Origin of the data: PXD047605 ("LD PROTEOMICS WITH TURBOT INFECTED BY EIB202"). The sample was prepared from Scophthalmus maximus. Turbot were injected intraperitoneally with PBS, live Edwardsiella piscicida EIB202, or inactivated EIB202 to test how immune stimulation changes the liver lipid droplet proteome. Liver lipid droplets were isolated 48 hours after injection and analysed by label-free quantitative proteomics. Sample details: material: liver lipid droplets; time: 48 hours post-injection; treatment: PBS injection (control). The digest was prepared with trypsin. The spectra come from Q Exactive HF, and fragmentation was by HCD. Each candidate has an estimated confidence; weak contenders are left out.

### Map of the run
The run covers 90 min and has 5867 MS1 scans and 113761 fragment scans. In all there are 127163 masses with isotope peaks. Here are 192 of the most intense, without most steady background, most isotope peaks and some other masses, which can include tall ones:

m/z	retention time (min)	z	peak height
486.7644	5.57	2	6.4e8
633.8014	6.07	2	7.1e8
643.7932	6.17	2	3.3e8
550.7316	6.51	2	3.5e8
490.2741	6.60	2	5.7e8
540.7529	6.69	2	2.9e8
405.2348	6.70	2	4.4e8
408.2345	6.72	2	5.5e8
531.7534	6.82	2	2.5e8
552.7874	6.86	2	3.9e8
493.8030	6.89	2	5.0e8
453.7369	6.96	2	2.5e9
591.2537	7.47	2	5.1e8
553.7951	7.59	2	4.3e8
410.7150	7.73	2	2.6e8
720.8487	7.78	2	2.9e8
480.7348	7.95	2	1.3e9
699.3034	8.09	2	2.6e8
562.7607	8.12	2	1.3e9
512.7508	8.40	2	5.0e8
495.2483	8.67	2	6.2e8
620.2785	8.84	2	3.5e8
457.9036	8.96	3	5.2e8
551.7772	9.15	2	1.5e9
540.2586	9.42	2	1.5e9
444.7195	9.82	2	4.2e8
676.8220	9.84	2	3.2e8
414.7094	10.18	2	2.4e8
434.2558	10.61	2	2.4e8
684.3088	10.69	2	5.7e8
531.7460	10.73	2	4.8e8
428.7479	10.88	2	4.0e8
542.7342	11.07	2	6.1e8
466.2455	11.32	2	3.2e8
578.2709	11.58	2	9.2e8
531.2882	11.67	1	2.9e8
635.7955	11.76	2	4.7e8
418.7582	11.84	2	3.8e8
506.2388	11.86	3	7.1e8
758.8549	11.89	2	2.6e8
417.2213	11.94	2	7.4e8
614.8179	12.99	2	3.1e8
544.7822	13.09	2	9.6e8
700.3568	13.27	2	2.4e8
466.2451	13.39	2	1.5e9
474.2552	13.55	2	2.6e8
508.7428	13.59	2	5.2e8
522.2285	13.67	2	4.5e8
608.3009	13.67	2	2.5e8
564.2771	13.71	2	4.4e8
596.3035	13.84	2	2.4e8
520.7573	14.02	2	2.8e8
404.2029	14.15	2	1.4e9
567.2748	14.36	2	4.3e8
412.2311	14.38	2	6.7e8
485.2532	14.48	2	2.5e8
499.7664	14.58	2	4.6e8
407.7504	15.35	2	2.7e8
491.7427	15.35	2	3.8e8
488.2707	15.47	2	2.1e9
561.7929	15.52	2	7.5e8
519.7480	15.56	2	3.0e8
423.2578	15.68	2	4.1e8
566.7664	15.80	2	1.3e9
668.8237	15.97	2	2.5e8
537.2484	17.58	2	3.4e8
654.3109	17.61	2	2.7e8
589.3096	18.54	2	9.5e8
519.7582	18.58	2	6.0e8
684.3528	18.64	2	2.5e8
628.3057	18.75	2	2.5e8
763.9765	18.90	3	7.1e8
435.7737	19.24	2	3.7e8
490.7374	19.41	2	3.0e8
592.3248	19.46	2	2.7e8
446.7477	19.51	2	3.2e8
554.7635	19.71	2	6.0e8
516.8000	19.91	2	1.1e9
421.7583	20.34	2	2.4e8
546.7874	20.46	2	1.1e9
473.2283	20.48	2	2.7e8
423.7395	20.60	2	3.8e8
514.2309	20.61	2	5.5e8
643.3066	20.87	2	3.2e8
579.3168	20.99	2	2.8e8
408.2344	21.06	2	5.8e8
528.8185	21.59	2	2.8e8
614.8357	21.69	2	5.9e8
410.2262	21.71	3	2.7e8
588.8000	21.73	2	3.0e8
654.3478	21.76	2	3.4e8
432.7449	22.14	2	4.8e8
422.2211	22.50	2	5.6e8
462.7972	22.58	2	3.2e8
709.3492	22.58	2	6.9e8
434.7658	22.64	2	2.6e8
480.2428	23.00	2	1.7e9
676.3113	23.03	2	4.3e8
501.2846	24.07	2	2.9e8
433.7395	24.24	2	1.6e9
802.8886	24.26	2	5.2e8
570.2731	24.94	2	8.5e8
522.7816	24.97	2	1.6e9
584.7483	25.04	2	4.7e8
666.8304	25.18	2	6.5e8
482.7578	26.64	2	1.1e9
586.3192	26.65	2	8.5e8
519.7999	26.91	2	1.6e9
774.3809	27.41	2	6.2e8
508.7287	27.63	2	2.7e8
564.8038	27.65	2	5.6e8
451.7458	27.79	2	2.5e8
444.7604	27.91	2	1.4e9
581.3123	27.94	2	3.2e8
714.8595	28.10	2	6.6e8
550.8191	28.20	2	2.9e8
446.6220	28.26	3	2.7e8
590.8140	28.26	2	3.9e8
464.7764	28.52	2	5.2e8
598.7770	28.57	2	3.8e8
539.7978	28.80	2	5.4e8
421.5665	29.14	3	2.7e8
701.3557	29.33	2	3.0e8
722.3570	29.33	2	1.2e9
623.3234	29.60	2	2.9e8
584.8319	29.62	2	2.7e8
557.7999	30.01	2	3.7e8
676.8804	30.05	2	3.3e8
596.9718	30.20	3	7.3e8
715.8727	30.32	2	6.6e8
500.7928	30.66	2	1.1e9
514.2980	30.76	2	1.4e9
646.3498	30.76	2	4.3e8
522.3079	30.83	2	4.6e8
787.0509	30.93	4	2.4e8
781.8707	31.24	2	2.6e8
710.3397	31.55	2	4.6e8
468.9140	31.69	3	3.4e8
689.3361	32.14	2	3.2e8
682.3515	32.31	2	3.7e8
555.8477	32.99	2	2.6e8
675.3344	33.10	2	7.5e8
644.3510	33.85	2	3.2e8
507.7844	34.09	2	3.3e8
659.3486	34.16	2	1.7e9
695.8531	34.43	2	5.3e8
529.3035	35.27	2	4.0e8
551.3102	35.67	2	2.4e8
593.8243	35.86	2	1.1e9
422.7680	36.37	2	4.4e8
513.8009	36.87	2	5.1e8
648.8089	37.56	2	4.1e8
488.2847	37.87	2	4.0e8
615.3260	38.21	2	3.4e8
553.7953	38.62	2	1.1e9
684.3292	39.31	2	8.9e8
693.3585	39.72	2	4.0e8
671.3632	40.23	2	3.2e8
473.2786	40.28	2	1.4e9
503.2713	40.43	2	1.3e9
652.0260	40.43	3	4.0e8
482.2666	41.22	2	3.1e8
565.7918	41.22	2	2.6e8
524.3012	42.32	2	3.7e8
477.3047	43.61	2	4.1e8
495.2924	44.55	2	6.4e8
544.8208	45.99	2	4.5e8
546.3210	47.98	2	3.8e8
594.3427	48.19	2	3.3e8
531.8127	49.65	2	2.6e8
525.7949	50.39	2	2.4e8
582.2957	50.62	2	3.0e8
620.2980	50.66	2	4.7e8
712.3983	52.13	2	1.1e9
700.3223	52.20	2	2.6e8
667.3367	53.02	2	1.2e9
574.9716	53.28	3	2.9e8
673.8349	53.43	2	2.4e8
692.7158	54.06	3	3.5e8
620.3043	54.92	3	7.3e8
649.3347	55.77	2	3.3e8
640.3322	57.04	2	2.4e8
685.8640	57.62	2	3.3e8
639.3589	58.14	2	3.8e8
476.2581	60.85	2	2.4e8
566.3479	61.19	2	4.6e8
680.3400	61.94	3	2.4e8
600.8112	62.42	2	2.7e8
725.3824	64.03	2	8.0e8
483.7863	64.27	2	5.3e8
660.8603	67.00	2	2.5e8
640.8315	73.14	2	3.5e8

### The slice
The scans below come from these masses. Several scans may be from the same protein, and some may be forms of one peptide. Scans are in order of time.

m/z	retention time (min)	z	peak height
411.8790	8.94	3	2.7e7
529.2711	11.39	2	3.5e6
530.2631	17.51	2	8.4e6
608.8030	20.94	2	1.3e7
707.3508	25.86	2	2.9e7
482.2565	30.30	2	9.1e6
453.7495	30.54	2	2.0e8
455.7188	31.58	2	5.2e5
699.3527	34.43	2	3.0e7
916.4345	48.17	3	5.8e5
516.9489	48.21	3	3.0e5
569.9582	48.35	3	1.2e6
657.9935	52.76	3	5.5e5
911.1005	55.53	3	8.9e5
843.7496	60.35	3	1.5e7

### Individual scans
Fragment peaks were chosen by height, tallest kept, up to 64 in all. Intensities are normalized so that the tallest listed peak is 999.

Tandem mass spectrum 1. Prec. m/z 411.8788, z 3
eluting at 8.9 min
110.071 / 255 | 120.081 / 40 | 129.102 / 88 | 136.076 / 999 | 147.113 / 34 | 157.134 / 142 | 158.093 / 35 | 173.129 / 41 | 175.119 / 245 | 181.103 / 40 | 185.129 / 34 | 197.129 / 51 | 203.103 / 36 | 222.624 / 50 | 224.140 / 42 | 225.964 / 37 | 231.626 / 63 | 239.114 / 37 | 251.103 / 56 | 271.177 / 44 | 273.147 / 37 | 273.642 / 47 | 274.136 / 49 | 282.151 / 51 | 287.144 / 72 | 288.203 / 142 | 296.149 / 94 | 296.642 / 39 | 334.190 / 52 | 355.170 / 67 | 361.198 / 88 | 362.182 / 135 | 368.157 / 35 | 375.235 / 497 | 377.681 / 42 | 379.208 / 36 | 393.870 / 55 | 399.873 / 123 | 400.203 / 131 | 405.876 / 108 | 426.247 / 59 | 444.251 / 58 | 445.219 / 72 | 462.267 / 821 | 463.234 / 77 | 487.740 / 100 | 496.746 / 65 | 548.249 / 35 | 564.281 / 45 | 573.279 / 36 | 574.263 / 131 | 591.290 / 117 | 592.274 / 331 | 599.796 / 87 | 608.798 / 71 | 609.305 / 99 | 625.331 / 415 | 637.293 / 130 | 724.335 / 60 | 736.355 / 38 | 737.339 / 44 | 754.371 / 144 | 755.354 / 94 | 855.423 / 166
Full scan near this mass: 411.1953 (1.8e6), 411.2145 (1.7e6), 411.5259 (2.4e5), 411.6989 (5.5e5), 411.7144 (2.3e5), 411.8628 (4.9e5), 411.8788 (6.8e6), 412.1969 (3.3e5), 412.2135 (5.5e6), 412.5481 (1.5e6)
Assignment: QIHTEYSSLR 99%
Assigned peaks:
110.071,immonium H
136.076,immonium Y
158.093,y_1-NH3
175.119,y_1
181.103,b_3-H2O++
224.140,b_2-H2O
231.626,b_4-H2O++
239.114,int HT
251.103,int YS
271.177,y_2-NH3
288.203,y_2
296.149,b_5-H2O++
296.642,b_5-NH3++
361.198,b_3-H2O
362.182,b_3-NH3
368.157,int HTE
375.235,y_3
377.681,b_6-H2O++
379.208,b_3
405.876,precursor-H2O+++
462.267,y_4
463.234,b_4-NH3
487.740,y_8-H2O++
496.746,y_8++
591.290,b_5-H2O
592.274,b_5-NH3
609.305,b_5
625.331,y_5
754.371,y_6
855.423,y_7

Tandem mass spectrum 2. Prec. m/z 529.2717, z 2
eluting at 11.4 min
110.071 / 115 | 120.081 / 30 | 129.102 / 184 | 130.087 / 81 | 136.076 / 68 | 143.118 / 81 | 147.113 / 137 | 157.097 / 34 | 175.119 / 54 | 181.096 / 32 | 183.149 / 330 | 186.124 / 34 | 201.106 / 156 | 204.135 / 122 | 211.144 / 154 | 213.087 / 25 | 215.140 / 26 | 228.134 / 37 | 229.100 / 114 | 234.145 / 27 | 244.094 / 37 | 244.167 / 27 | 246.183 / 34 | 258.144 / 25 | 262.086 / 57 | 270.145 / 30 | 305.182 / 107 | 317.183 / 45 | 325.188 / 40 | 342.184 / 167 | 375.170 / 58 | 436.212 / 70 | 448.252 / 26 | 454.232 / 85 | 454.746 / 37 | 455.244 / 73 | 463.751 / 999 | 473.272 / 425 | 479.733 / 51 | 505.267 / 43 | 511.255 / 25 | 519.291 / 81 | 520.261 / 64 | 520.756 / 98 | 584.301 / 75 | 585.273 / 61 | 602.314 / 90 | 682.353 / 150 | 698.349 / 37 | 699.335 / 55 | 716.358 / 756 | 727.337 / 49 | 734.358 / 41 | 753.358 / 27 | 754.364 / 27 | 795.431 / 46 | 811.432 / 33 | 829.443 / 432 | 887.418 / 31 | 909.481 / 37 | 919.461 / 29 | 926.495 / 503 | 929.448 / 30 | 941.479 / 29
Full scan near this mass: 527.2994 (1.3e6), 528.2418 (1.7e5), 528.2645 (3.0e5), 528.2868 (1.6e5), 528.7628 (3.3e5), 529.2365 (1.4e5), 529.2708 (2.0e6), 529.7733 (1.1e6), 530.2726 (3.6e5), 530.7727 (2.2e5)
Assignment: MPINEPATGK 99%
Assigned peaks:
129.102,y_1-H2O
130.087,y_1-NH3
147.113,y_1
183.149,int PI-CO
186.124,y_2-H2O
201.106,a_2
204.135,y_2
211.144,int PI
228.134,y_5-H2O++
229.100,b_2
244.094,int NE
270.145,int PAT
305.182,y_3
325.188,int PIN
342.184,b_3
454.232,int PINE
454.746,y_9-H2O++
463.751,y_9++
473.272,y_5
520.261,precursor-H2O++
520.756,precursor-NH3++
584.301,y_6-H2O
585.273,b_5
602.314,y_6
698.349,y_7-H2O
699.335,y_7-NH3
716.358,y_7
753.358,b_7
811.432,y_8-H2O
829.443,y_8
926.495,y_9

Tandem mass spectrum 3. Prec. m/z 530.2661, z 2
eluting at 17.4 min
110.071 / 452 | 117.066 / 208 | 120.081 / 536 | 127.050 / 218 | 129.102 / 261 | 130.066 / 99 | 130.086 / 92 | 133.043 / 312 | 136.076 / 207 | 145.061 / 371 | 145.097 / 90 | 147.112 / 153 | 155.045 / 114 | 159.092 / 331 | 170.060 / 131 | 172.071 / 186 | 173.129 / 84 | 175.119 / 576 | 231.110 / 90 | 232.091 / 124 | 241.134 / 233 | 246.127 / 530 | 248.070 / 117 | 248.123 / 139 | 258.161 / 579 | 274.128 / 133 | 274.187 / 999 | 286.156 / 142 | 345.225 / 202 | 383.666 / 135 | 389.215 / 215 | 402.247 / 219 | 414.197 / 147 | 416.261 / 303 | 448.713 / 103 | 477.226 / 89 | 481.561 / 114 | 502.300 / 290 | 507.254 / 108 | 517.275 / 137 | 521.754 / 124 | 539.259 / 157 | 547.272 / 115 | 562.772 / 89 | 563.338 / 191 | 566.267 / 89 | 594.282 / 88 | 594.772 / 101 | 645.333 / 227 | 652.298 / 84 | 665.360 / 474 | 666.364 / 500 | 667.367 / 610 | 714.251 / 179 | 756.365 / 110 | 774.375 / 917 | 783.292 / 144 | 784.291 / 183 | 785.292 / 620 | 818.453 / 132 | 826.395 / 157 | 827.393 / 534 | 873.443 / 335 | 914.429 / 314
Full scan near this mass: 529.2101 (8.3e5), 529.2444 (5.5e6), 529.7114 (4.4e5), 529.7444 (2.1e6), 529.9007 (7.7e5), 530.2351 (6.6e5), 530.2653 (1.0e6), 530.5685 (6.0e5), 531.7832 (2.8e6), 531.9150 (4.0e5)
Assignment: WVEQDGLGR 99%
Assigned peaks:
159.092,immonium W
175.119,y_1
258.161,a_2
286.156,b_2
345.225,y_3
402.247,y_4
414.197,int QDGL
517.275,y_5
521.754,precursor-NH3++
645.333,y_6
756.365,y_7-H2O
774.375,y_7
873.443,y_8

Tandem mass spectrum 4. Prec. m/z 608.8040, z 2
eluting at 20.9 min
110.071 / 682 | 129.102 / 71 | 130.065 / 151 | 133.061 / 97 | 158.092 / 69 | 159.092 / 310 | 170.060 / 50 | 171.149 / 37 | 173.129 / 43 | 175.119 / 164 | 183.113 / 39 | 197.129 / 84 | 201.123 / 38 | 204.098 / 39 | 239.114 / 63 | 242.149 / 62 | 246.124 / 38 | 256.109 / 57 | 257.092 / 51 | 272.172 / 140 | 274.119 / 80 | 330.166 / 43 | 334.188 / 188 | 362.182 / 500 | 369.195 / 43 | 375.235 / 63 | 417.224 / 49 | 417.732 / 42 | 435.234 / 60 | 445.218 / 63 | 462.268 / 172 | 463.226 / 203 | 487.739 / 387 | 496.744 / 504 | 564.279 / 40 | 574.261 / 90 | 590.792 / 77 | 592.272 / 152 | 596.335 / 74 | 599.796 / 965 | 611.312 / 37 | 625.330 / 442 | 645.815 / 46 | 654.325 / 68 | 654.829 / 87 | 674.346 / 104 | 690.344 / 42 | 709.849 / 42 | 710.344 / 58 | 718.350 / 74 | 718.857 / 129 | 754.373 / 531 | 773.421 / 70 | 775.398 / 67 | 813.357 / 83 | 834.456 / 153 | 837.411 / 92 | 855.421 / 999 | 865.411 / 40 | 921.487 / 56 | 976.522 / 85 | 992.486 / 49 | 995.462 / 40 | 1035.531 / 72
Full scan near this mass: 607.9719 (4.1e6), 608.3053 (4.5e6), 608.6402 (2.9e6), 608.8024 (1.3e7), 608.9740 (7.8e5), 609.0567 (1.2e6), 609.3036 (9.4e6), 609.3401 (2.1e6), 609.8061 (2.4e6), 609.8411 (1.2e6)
Against scan 1, this peptide measures about 17.02 Da lighter. Recurring here: scan 1's y_1, y_3, y_4, y_5, y_6, y_7 and y_8++. Shifted by that mass: that scan's b_3 to 362.182, b_5 to 592.272.
Assignment: (pyro)-QIHTEYSSLR 99%
Assigned peaks:
110.071,immonium H
158.092,y_1-NH3
173.129,int SL-CO
175.119,y_1
183.113,int SL-H2O
197.129,a_2
201.123,int SL
239.114,int HT
334.188,a_3
362.182,b_3
375.235,y_3
435.234,a_4
445.218,b_4-H2O
462.268,y_4
463.226,b_4
487.739,y_8-H2O++
496.744,y_8++
564.279,a_5
574.261,b_5-H2O
592.272,b_5
599.796,precursor-H2O++
625.330,y_5
754.373,y_6
837.411,y_7-H2O
855.421,y_7
992.486,y_8

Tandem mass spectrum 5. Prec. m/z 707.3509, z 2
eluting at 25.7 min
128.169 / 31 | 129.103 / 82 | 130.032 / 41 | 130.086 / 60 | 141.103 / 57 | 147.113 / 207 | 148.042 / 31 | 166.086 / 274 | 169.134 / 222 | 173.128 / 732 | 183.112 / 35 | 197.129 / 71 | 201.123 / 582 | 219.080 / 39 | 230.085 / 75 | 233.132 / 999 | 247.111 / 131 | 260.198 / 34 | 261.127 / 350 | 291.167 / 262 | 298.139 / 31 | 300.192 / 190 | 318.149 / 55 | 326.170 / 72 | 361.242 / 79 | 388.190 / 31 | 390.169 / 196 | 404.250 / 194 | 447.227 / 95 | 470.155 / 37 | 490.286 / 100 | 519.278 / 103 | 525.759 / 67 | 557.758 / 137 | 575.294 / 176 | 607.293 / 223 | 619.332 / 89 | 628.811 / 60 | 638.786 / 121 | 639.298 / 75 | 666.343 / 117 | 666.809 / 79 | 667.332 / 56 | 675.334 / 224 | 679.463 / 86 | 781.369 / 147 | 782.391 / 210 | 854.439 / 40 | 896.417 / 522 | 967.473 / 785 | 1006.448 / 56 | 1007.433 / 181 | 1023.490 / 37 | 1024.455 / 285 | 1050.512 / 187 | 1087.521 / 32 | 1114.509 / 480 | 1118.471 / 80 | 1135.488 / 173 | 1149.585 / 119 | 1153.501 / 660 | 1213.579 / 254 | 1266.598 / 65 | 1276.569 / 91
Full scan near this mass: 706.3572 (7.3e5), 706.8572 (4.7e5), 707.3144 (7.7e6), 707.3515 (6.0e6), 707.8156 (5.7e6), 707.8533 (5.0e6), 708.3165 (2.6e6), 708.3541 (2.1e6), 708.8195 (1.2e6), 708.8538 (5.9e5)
Assignment: SIVM(ox)ANYEETIK 99%
Assigned peaks:
129.103,y_1-H2O
130.086,y_1-NH3
147.113,y_1
173.128,a_2
183.112,b_2-H2O
201.123,b_2
260.198,y_2
300.192,b_3
318.149,int VM(ox)A
361.242,y_3
447.227,b_4
490.286,y_4
525.759,y_9-CH4SO++
557.758,y_9++
575.294,y_10-CH4SO++
607.293,y_10++
619.332,y_5
782.391,y_6
967.473,y_8
1050.512,y_9-CH4SO
1114.509,y_9
1149.585,y_10-CH4SO
1213.579,y_10
Likely also present: M(ox)IEQDDFDIGSK (2+, m/z 707.31): b_2 261.127, y_3 291.167, b_3 390.169, y_4 404.250, y_5 519.278, y_6 666.343, y_7 781.369, y_9 1024.455, y_10 1153.501

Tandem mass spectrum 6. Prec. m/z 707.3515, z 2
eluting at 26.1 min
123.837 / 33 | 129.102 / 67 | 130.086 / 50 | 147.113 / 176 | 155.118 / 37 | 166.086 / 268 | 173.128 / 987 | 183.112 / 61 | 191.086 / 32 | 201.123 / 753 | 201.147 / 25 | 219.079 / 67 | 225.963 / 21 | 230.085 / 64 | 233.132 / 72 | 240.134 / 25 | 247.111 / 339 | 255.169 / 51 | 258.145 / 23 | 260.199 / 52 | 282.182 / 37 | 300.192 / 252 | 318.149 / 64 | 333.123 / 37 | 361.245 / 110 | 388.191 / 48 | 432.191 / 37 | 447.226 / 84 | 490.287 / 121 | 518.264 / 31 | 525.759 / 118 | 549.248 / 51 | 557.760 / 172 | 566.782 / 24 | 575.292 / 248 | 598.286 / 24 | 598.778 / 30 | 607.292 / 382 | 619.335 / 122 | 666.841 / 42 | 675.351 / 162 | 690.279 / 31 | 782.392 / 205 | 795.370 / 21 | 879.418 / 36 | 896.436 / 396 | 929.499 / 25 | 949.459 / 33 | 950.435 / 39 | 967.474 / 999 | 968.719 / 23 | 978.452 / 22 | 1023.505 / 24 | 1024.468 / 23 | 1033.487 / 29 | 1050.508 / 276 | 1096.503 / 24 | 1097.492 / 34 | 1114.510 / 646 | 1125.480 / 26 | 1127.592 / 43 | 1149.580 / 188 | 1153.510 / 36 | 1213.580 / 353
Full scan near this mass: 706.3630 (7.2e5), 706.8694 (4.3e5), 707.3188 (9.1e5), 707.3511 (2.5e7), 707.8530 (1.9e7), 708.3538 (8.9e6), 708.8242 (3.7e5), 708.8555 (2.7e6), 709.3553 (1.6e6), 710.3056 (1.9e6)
The same precursor as scan 5 and at about the same time. Shared peaks include scan 5's y_4, y_5, y_6, y_8, y_9, y_9++, y_10 and y_10++.
Assignment: SIVM(ox)ANYEETIK 99%
Assigned peaks:
129.102,y_1-H2O
130.086,y_1-NH3
147.113,y_1
173.128,a_2
183.112,b_2-H2O
191.086,int M(ox)A-CO
201.123,b_2
219.079,int M(ox)A
247.111,int VM(ox)
260.199,y_2
282.182,b_3-H2O
300.192,b_3
318.149,int VM(ox)A
333.123,int M(ox)AN
361.245,y_3
432.191,int VM(ox)AN
447.226,b_4
490.287,y_4
518.264,b_5
525.759,y_9-CH4SO++
549.248,y_9-NH3++
557.760,y_9++
575.292,y_10-CH4SO++
598.286,y_10-H2O++
598.778,y_10-NH3++
607.292,y_10++
619.335,y_5
675.351,precursor-CH4SO++
782.392,y_6
795.370,b_7
879.418,y_7-NH3
896.436,y_7
949.459,y_8-H2O
967.474,y_8
1050.508,y_9-CH4SO
1096.503,y_9-H2O
1097.492,y_9-NH3
1114.510,y_9
1149.580,y_10-CH4SO
1213.580,y_10

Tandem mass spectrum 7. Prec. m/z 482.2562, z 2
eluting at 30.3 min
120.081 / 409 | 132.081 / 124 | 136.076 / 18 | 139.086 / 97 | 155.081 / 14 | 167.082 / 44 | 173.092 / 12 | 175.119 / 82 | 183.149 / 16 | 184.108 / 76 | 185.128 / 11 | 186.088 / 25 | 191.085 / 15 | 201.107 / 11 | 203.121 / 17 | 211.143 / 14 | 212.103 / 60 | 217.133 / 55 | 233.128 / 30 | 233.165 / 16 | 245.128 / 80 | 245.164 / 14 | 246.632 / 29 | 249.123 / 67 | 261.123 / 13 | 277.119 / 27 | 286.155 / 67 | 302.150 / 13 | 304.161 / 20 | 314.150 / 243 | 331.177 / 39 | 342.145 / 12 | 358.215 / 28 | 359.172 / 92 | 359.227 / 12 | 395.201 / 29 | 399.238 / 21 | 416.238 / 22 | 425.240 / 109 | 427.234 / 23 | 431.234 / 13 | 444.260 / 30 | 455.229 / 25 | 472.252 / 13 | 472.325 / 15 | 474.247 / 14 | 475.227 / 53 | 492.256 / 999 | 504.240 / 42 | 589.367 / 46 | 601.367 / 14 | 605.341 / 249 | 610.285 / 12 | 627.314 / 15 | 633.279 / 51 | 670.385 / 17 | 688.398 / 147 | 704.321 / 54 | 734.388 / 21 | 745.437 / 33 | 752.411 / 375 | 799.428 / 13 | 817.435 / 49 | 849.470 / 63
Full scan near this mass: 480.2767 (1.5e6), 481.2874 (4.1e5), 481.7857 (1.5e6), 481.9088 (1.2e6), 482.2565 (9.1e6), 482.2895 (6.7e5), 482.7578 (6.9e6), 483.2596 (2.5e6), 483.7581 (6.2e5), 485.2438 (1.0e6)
Assignment: (cam)-GPFLPGYR 80%
Assigned peaks:
120.081,immonium F
136.076,immonium Y
155.081,int PG
175.119,y_1
183.149,int LP-CO
184.108,a_2
211.143,int LP
212.103,b_2
217.133,int PF-CO
245.128,int PF
246.632,y_4++
331.177,a_3
358.215,int PFL
359.172,b_3
395.201,y_3
444.260,a_4
472.252,b_4
474.247,y_4-H2O
475.227,y_4-NH3
492.256,y_4
605.341,y_5
752.411,y_6
849.470,y_7

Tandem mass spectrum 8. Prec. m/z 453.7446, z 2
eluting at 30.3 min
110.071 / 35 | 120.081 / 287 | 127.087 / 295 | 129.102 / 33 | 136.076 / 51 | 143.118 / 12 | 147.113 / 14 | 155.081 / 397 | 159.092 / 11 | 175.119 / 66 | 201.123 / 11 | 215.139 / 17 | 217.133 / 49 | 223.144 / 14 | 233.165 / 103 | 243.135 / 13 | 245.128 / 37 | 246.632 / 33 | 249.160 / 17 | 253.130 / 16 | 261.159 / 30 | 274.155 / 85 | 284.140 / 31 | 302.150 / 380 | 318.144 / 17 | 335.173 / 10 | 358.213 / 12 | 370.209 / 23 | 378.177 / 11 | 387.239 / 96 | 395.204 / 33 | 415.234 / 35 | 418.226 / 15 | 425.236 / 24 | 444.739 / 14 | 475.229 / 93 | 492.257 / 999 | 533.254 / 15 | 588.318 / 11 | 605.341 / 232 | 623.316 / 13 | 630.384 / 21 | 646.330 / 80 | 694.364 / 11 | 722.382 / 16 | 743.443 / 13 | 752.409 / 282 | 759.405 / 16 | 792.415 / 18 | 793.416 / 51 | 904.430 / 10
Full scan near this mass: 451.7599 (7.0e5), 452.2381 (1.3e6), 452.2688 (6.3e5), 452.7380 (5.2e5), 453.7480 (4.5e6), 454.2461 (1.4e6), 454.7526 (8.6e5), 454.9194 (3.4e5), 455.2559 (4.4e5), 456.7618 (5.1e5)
Assignment: GPFLPGYR 99%
Assigned peaks:
120.081,immonium F
127.087,a_2
136.076,immonium Y
155.081,b_2
175.119,y_1
217.133,int PF-CO
233.165,int FL-CO
245.128,int PF
246.632,y_4++
261.159,int FL
274.155,a_3
284.140,b_3-H2O
302.150,b_3
318.144,int PGY
358.213,int PFL
378.177,y_3-NH3
387.239,a_4
395.204,y_3
415.234,b_4
425.236,y_7++
444.739,precursor-H2O++
475.229,y_4-NH3
492.257,y_4
588.318,y_5-NH3
605.341,y_5
752.409,y_6

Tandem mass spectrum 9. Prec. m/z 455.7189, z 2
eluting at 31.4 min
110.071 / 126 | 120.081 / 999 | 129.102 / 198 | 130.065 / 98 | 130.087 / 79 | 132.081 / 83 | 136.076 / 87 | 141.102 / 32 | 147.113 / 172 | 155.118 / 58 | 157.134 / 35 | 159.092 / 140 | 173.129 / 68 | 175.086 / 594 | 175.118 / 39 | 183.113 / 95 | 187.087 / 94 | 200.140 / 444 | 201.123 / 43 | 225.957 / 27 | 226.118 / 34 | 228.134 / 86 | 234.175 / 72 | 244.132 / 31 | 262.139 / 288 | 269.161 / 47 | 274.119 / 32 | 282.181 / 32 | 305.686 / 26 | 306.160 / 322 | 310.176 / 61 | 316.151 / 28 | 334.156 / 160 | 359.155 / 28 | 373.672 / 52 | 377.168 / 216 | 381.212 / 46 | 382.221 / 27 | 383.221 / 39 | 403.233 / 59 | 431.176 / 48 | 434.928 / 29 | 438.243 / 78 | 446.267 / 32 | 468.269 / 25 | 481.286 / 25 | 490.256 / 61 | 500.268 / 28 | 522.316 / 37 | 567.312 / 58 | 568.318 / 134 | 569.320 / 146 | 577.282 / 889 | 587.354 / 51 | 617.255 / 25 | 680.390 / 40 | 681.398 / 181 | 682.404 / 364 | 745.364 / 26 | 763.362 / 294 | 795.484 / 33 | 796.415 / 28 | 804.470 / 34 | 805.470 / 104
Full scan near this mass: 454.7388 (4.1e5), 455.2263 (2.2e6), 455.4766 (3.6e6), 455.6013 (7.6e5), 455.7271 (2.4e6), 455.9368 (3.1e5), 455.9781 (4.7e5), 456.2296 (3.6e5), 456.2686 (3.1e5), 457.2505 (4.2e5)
Assignment: FWSIDDK 99%
Assigned peaks:
120.081,immonium F
129.102,y_1-H2O
130.087,y_1-NH3
147.113,y_1
159.092,immonium W
173.129,int SI-CO
183.113,int SI-H2O
201.123,int SI
244.132,y_2-H2O
262.139,y_2
274.119,int WS
306.160,a_2
316.151,int SID
334.156,b_2
359.155,y_3-H2O
373.672,y_6-NH3++
377.168,y_3
431.176,int SIDD
490.256,y_4
577.282,y_5
763.362,y_6

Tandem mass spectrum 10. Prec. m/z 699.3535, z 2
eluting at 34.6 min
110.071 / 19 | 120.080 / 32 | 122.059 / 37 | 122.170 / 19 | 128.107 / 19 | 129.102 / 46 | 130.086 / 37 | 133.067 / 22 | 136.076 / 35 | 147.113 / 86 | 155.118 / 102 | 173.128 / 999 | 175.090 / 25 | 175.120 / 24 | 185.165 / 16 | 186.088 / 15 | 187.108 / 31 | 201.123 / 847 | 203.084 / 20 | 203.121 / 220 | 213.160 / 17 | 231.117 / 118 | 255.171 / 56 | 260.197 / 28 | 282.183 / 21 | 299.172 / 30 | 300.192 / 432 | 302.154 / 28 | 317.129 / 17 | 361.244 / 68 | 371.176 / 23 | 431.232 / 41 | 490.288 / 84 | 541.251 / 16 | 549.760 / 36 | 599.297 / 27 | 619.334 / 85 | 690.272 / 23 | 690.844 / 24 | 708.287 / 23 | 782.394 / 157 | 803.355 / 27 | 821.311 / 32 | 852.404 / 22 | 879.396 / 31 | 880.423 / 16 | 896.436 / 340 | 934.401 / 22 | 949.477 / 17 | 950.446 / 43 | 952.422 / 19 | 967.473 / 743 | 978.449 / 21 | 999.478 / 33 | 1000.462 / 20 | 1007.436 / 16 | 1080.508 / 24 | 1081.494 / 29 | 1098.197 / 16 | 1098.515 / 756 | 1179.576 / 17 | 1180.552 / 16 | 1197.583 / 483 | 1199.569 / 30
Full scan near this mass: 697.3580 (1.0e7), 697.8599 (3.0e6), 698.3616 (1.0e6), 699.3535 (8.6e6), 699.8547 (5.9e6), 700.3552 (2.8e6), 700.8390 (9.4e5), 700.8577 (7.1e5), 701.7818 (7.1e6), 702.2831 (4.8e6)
Compared with scan 5, the neutral mass is about 15.99 Da lighter. Shared peaks include scan 5's b_3, y_1, y_2, y_3, y_4, y_5, y_6 and y_8. Moved by the same mass, divided by the ion's charge: that scan's b_4 to 431.232, y_9 to 1098.515, y_9++ to 549.760, y_10 to 1197.583, y_10++ to 599.297.
Assignment: SIVMANYEETIK 99%
Assigned peaks:
129.102,y_1-H2O
130.086,y_1-NH3
136.076,immonium Y
147.113,y_1
173.128,a_2
175.090,int MA-CO
185.165,int IV-CO
186.088,int AN
201.123,b_2
203.084,int MA
203.121,int VM-CO
213.160,int IV
231.117,int VM
260.197,y_2
282.183,b_3-H2O
300.192,b_3
302.154,int VMA
317.129,int MAN
361.244,y_3
431.232,b_4
490.288,y_4
541.251,y_9-NH3++
549.760,y_9++
599.297,y_10++
619.334,y_5
690.844,precursor-NH3++
782.394,y_6
896.436,y_7
950.446,y_8-NH3
967.473,y_8
1080.508,y_9-H2O
1081.494,y_9-NH3
1098.515,y_9
1179.576,y_10-H2O
1180.552,y_10-NH3
1197.583,y_10

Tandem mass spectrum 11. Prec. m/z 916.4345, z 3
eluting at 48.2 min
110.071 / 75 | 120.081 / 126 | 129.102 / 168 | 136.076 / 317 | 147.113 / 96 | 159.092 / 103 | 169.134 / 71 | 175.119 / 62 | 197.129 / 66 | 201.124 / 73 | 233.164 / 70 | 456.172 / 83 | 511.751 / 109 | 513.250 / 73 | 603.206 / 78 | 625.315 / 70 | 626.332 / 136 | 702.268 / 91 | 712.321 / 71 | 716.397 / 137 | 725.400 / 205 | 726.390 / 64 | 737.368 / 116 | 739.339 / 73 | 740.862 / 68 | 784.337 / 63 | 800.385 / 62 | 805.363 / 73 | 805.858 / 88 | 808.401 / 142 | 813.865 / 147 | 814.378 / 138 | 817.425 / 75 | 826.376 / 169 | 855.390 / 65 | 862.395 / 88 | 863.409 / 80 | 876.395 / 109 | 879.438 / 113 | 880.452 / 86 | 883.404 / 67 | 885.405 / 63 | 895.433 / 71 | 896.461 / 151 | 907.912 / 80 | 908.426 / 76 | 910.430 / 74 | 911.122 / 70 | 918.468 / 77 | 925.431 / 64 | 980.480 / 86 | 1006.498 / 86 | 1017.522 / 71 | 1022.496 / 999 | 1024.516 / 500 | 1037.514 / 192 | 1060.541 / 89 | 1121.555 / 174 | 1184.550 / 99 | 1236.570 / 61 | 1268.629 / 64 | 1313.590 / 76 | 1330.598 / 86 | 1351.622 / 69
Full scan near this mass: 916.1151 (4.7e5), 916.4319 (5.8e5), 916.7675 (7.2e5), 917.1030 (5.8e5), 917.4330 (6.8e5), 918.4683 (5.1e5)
Assignment: FIDHIVGNQPDDQM(ox)VPVSDWYQK 85%; FIDHIVGNQP(ox)DDQMVPVSDWYQK 10%
Assigned peaks (first sequence):
110.071,immonium H
120.081,immonium F
129.102,y_1-H2O
136.076,immonium Y
147.113,y_1
159.092,immonium W
169.134,int VP-CO
197.129,int VP
233.164,a_2
456.172,int QPDD
511.751,y_8++
513.250,b_4
603.206,int PDDQM(ox)
626.332,b_5
725.400,b_6
739.339,y_5
805.363,b_14-NH3++
805.858,b_14-NH3++ isotope
813.865,b_14++
826.376,y_6
862.395,y_14++
863.409,b_15++
879.438,b_8-NH3
896.461,b_8
908.426,y_7-NH3
910.430,precursor-H2O+++
925.431,y_7
1006.498,b_9-H2O
1022.496,y_8
1024.516,b_9
1121.555,b_10
1351.622,b_12

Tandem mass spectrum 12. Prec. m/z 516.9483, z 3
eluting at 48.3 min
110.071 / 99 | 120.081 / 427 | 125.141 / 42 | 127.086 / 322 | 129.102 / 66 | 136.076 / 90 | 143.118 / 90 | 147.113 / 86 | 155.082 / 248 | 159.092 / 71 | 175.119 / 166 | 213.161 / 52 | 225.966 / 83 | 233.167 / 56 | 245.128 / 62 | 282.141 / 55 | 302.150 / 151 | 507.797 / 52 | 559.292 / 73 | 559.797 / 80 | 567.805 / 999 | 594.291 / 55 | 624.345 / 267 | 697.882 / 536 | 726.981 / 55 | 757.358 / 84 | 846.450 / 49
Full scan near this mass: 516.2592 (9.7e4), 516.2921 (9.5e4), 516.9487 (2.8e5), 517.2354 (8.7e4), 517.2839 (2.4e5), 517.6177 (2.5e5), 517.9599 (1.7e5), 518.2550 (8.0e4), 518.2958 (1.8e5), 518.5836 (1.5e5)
Against scan 8, the neutral mass is about 642.35 Da heavier. The peaks in common include scan 8's b_2, b_3 and y_1. Shifted by that mass, divided by the ion's charge: that scan's y_4++ to 567.805 (y_9++ here).
Assignment: GPFLPGYREPLFR 85%
Assigned peaks:
120.081,immonium F
127.086,a_2
136.076,immonium Y
155.082,b_2
175.119,y_1
245.128,int PF
302.150,b_3
559.292,y_9-NH3++
559.797,y_9-NH3++ isotope
567.805,y_9++
624.345,y_10++
697.882,y_11++

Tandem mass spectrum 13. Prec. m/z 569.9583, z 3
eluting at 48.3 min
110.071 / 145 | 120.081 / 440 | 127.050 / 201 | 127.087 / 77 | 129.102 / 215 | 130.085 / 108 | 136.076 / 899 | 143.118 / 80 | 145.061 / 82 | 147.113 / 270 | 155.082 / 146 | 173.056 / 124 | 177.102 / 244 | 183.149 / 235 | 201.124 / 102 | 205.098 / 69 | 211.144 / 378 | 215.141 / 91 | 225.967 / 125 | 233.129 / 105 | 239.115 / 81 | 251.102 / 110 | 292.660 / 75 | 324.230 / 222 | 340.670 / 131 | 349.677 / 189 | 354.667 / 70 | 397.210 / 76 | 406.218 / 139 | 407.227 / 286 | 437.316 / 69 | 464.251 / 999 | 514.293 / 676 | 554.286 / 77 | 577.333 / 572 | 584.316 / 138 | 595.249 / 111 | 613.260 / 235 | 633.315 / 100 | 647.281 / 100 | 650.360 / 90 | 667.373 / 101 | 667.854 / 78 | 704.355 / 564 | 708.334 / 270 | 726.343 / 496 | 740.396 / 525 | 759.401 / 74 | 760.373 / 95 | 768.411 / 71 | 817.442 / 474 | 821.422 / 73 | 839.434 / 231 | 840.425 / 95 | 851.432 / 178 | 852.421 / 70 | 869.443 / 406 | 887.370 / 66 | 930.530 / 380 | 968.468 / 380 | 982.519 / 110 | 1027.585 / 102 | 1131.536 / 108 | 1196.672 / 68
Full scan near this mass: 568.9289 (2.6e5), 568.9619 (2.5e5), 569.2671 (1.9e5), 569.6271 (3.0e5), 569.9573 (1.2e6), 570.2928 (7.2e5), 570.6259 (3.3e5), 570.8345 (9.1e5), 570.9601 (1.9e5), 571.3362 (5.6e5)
Assignment: GDTTHTLIEYLGPYK 99%
Assigned peaks:
110.071,immonium H
127.087,int GP-CO
129.102,y_1-H2O
130.085,y_1-NH3
136.076,immonium Y
145.061,a_2
147.113,y_1
155.082,int GP
173.056,b_2
215.141,int TL
239.115,int TH
354.667,b_7-H2O++
407.227,y_3
464.251,y_4
577.333,y_5
595.249,b_6-H2O
613.260,b_6
667.373,y_11++
708.334,b_7-H2O
726.343,b_7
740.396,y_6
759.401,y_13-H2O++
768.411,y_13++
821.422,b_8-H2O
839.434,b_8
851.432,y_7-H2O
852.421,y_7-NH3
869.443,y_7
968.468,b_9
982.519,y_8
1131.536,b_10
1196.672,y_10

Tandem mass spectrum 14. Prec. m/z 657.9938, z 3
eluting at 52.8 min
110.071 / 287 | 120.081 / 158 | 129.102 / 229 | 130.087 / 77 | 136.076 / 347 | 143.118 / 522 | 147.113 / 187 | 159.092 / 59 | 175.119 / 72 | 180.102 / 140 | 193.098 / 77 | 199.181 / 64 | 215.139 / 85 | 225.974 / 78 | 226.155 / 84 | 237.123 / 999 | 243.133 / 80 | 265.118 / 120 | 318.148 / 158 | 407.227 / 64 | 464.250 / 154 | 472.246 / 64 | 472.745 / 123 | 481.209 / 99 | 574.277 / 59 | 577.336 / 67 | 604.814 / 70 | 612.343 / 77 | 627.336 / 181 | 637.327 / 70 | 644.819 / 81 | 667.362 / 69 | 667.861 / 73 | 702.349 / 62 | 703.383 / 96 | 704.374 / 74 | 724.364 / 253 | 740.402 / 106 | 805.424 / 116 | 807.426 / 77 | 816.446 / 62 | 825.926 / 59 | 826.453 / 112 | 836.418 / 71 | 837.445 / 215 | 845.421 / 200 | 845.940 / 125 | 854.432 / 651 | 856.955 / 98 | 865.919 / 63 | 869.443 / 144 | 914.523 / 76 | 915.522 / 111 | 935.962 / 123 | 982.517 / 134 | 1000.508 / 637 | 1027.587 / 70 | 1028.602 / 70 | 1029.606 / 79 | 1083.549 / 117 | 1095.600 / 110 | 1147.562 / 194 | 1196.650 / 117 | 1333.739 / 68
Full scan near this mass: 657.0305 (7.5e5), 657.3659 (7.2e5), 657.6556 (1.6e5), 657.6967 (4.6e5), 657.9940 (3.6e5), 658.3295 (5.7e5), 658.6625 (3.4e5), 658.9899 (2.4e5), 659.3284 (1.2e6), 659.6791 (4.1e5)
Against scan 13, this peptide measures about 264.11 Da heavier. Shared peaks include that scan's y_3, y_4, y_5, y_6, y_7, y_8, y_10 and y_11++.
Assignment: TYGDTTHTLIEYLGPYK 99%
Assigned peaks:
110.071,immonium H
129.102,y_1-H2O
130.087,y_1-NH3
136.076,immonium Y
147.113,y_1
215.139,int TL
237.123,a_2
243.133,int IE
265.118,b_2
407.227,y_3
464.250,y_4
577.336,y_5
667.362,y_11++
667.861,y_11++ isotope
740.402,y_6
825.926,y_14++
845.421,y_15-H2O++
854.432,y_15++
869.443,y_7
935.962,y_16++
982.517,y_8
1095.600,y_9
1196.650,y_10
1333.739,y_11

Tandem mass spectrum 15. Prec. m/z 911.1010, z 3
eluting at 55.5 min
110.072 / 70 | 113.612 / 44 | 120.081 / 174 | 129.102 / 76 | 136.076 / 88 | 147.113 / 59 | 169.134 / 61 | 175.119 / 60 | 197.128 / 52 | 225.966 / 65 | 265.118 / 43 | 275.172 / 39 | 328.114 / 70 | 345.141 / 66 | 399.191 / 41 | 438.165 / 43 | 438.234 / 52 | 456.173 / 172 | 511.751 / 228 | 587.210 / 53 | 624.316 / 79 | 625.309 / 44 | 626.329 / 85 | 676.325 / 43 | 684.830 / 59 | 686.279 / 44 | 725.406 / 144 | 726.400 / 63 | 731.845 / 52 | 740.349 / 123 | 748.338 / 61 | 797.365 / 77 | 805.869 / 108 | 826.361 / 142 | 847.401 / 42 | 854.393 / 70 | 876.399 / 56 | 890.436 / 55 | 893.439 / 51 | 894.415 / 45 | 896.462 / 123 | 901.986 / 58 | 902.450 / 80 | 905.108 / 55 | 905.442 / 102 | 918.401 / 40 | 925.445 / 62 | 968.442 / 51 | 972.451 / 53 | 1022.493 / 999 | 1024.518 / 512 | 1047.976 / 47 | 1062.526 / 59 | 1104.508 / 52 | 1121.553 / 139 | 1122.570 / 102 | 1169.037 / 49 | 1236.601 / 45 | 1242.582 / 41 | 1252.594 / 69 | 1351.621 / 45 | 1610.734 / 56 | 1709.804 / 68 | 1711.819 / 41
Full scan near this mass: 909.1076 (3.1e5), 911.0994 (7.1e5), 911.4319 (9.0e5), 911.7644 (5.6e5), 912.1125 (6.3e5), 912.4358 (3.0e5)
Compared with scan 11, the neutral mass is about 16.00 Da lighter. Recurring here: that scan's b_9, b_10, b_12, y_1, y_6, y_7, y_8 and y_8++. Moved by the same mass, divided by the ion's charge: scan 11's b_14++ to 805.869, y_14++ to 854.393.
Assignment: FIDHIVGNQPDDQMVPVSDWYQK 99%
Assigned peaks:
110.072,immonium H
120.081,immonium F
129.102,y_1-H2O
136.076,immonium Y
147.113,y_1
169.134,int VP-CO
197.128,int VP
275.172,y_2
328.114,int PDD
438.234,y_3
456.173,int QPDD
511.751,y_8++
587.210,int PDDQM
624.316,y_4
626.329,b_5
676.325,b_12++
686.279,int PDDQMV
725.406,b_6
731.845,b_13-NH3++
740.349,b_13++
748.338,y_12++
797.365,b_14-NH3++
805.869,b_14++
826.361,y_6
854.393,y_14++
896.462,b_8
905.108,precursor-H2O+++
905.442,precursor-H2O+++ isotope
918.401,y_15++
925.445,y_7
1022.493,y_8
1024.518,b_9
1121.553,b_10
1236.601,b_11
1252.594,y_10
1351.621,b_12
1610.734,b_14
1709.804,b_15

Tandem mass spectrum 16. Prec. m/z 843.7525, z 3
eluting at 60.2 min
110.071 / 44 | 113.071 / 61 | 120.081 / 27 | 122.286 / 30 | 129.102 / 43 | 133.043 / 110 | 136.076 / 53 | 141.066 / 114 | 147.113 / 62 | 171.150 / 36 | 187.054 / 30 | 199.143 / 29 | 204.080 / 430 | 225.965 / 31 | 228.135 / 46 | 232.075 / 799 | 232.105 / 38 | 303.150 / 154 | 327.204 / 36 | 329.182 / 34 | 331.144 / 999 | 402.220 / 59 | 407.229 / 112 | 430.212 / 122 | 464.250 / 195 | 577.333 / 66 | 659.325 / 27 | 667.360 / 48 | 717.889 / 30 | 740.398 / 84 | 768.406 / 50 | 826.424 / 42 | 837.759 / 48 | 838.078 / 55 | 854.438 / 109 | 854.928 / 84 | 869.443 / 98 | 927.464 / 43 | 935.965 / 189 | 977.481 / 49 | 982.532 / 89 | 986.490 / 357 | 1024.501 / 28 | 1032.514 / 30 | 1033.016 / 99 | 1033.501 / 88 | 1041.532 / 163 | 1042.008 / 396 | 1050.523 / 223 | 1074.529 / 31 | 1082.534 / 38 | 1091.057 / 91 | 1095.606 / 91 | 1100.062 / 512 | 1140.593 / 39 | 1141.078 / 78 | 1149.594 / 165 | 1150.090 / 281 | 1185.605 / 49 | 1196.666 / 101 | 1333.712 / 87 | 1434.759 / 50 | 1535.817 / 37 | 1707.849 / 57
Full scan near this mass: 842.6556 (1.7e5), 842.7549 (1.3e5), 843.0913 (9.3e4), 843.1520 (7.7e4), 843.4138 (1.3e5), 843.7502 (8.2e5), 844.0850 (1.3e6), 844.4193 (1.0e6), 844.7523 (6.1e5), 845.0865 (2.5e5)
Relative to scan 14, the neutral mass is about 557.28 Da heavier. Recurring here: that scan's y_7, y_8, y_9, y_10, y_11, y_11++, y_15++ and y_16++.
Assignment: C(cam)AVVQTYGDTTHTLIEYLGPYK 99%
Assigned peaks:
110.071,immonium H
129.102,y_1-H2O
133.043,a_1
136.076,immonium Y
147.113,y_1
171.150,int VV-CO
199.143,int VV
204.080,a_2
228.135,int VQ
232.075,b_2
303.150,a_3
327.204,int VVQ
329.182,int VQT
331.144,b_3
402.220,a_4
407.229,y_3
430.212,b_4
464.250,y_4
577.333,y_5
659.325,b_6
667.360,y_11++
717.889,y_12++
740.398,y_6
768.406,y_13++
837.759,precursor-H2O+++
838.078,precursor-NH3+++
854.438,y_15++
869.443,y_7
927.464,y_16-NH3++
935.965,y_16++
977.481,y_17-H2O++
982.532,y_8
986.490,y_17++
1024.501,b_18-H2O++
1033.501,b_18++
1041.532,y_18-H2O++
1042.008,y_18-NH3++
1050.523,y_18++
1091.057,y_19-H2O++
1095.606,y_9
1100.062,y_19++
1140.593,y_20-H2O++
1141.078,y_20-NH3++
1149.594,y_20++
1150.090,y_20++ isotope
1196.666,y_10
1333.712,y_11
1434.759,y_12
1535.817,y_13
1707.849,y_15

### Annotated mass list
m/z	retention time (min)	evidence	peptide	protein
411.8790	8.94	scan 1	QIHTEYSSLR	4-hydroxyphenylpyruvate dioxygenase (A0A6A4SSB7)
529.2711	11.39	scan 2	MPINEPATGK	4-hydroxyphenylpyruvate dioxygenase (A0A6A4SSB7)
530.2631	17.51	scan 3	WVEQDGLGR	4-hydroxyphenylpyruvate dioxygenase (A0A6A4SSB7)
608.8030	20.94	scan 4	(pyro)-QIHTEYSSLR	4-hydroxyphenylpyruvate dioxygenase (A0A6A4SSB7)
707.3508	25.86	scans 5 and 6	SIVM(ox)ANYEETIK	4-hydroxyphenylpyruvate dioxygenase (A0A6A4SSB7)
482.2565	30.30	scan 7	(cam)-GPFLPGYR (uncertain)	4-hydroxyphenylpyruvate dioxygenase (A0A6A4SSB7), if the peptide is right
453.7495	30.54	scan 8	GPFLPGYR	4-hydroxyphenylpyruvate dioxygenase (A0A6A4SSB7)
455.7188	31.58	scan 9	FWSIDDK	4-hydroxyphenylpyruvate dioxygenase (A0A6A4SSB7)
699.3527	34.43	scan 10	SIVMANYEETIK	4-hydroxyphenylpyruvate dioxygenase (A0A6A4SSB7)
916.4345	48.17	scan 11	FIDHIVGNQPDDQM(ox)VPVSDWYQK (site uncertain)	4-hydroxyphenylpyruvate dioxygenase (A0A6A4SSB7)
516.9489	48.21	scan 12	GPFLPGYREPLFR	4-hydroxyphenylpyruvate dioxygenase (A0A6A4SSB7)
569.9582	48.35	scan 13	GDTTHTLIEYLGPYK	4-hydroxyphenylpyruvate dioxygenase (A0A6A4SSB7)
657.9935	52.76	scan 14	TYGDTTHTLIEYLGPYK	4-hydroxyphenylpyruvate dioxygenase (A0A6A4SSB7)
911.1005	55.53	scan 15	FIDHIVGNQPDDQMVPVSDWYQK	4-hydroxyphenylpyruvate dioxygenase (A0A6A4SSB7)
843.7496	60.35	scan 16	C(cam)AVVQTYGDTTHTLIEYLGPYK	4-hydroxyphenylpyruvate dioxygenase (A0A6A4SSB7)

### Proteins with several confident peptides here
- Scans 1, 2, 3, 4, 5, 6, 8, 9, 10, 11, 12, 13, 14, 15 and 16: 11 peptides of 4-hydroxyphenylpyruvate dioxygenase (F2P81_008570, A0A6A4SSB7). These scans cover residues 150-158, 161-195, 209-231 and 238-276 of its 423 residues. Scan 7 may belong here too.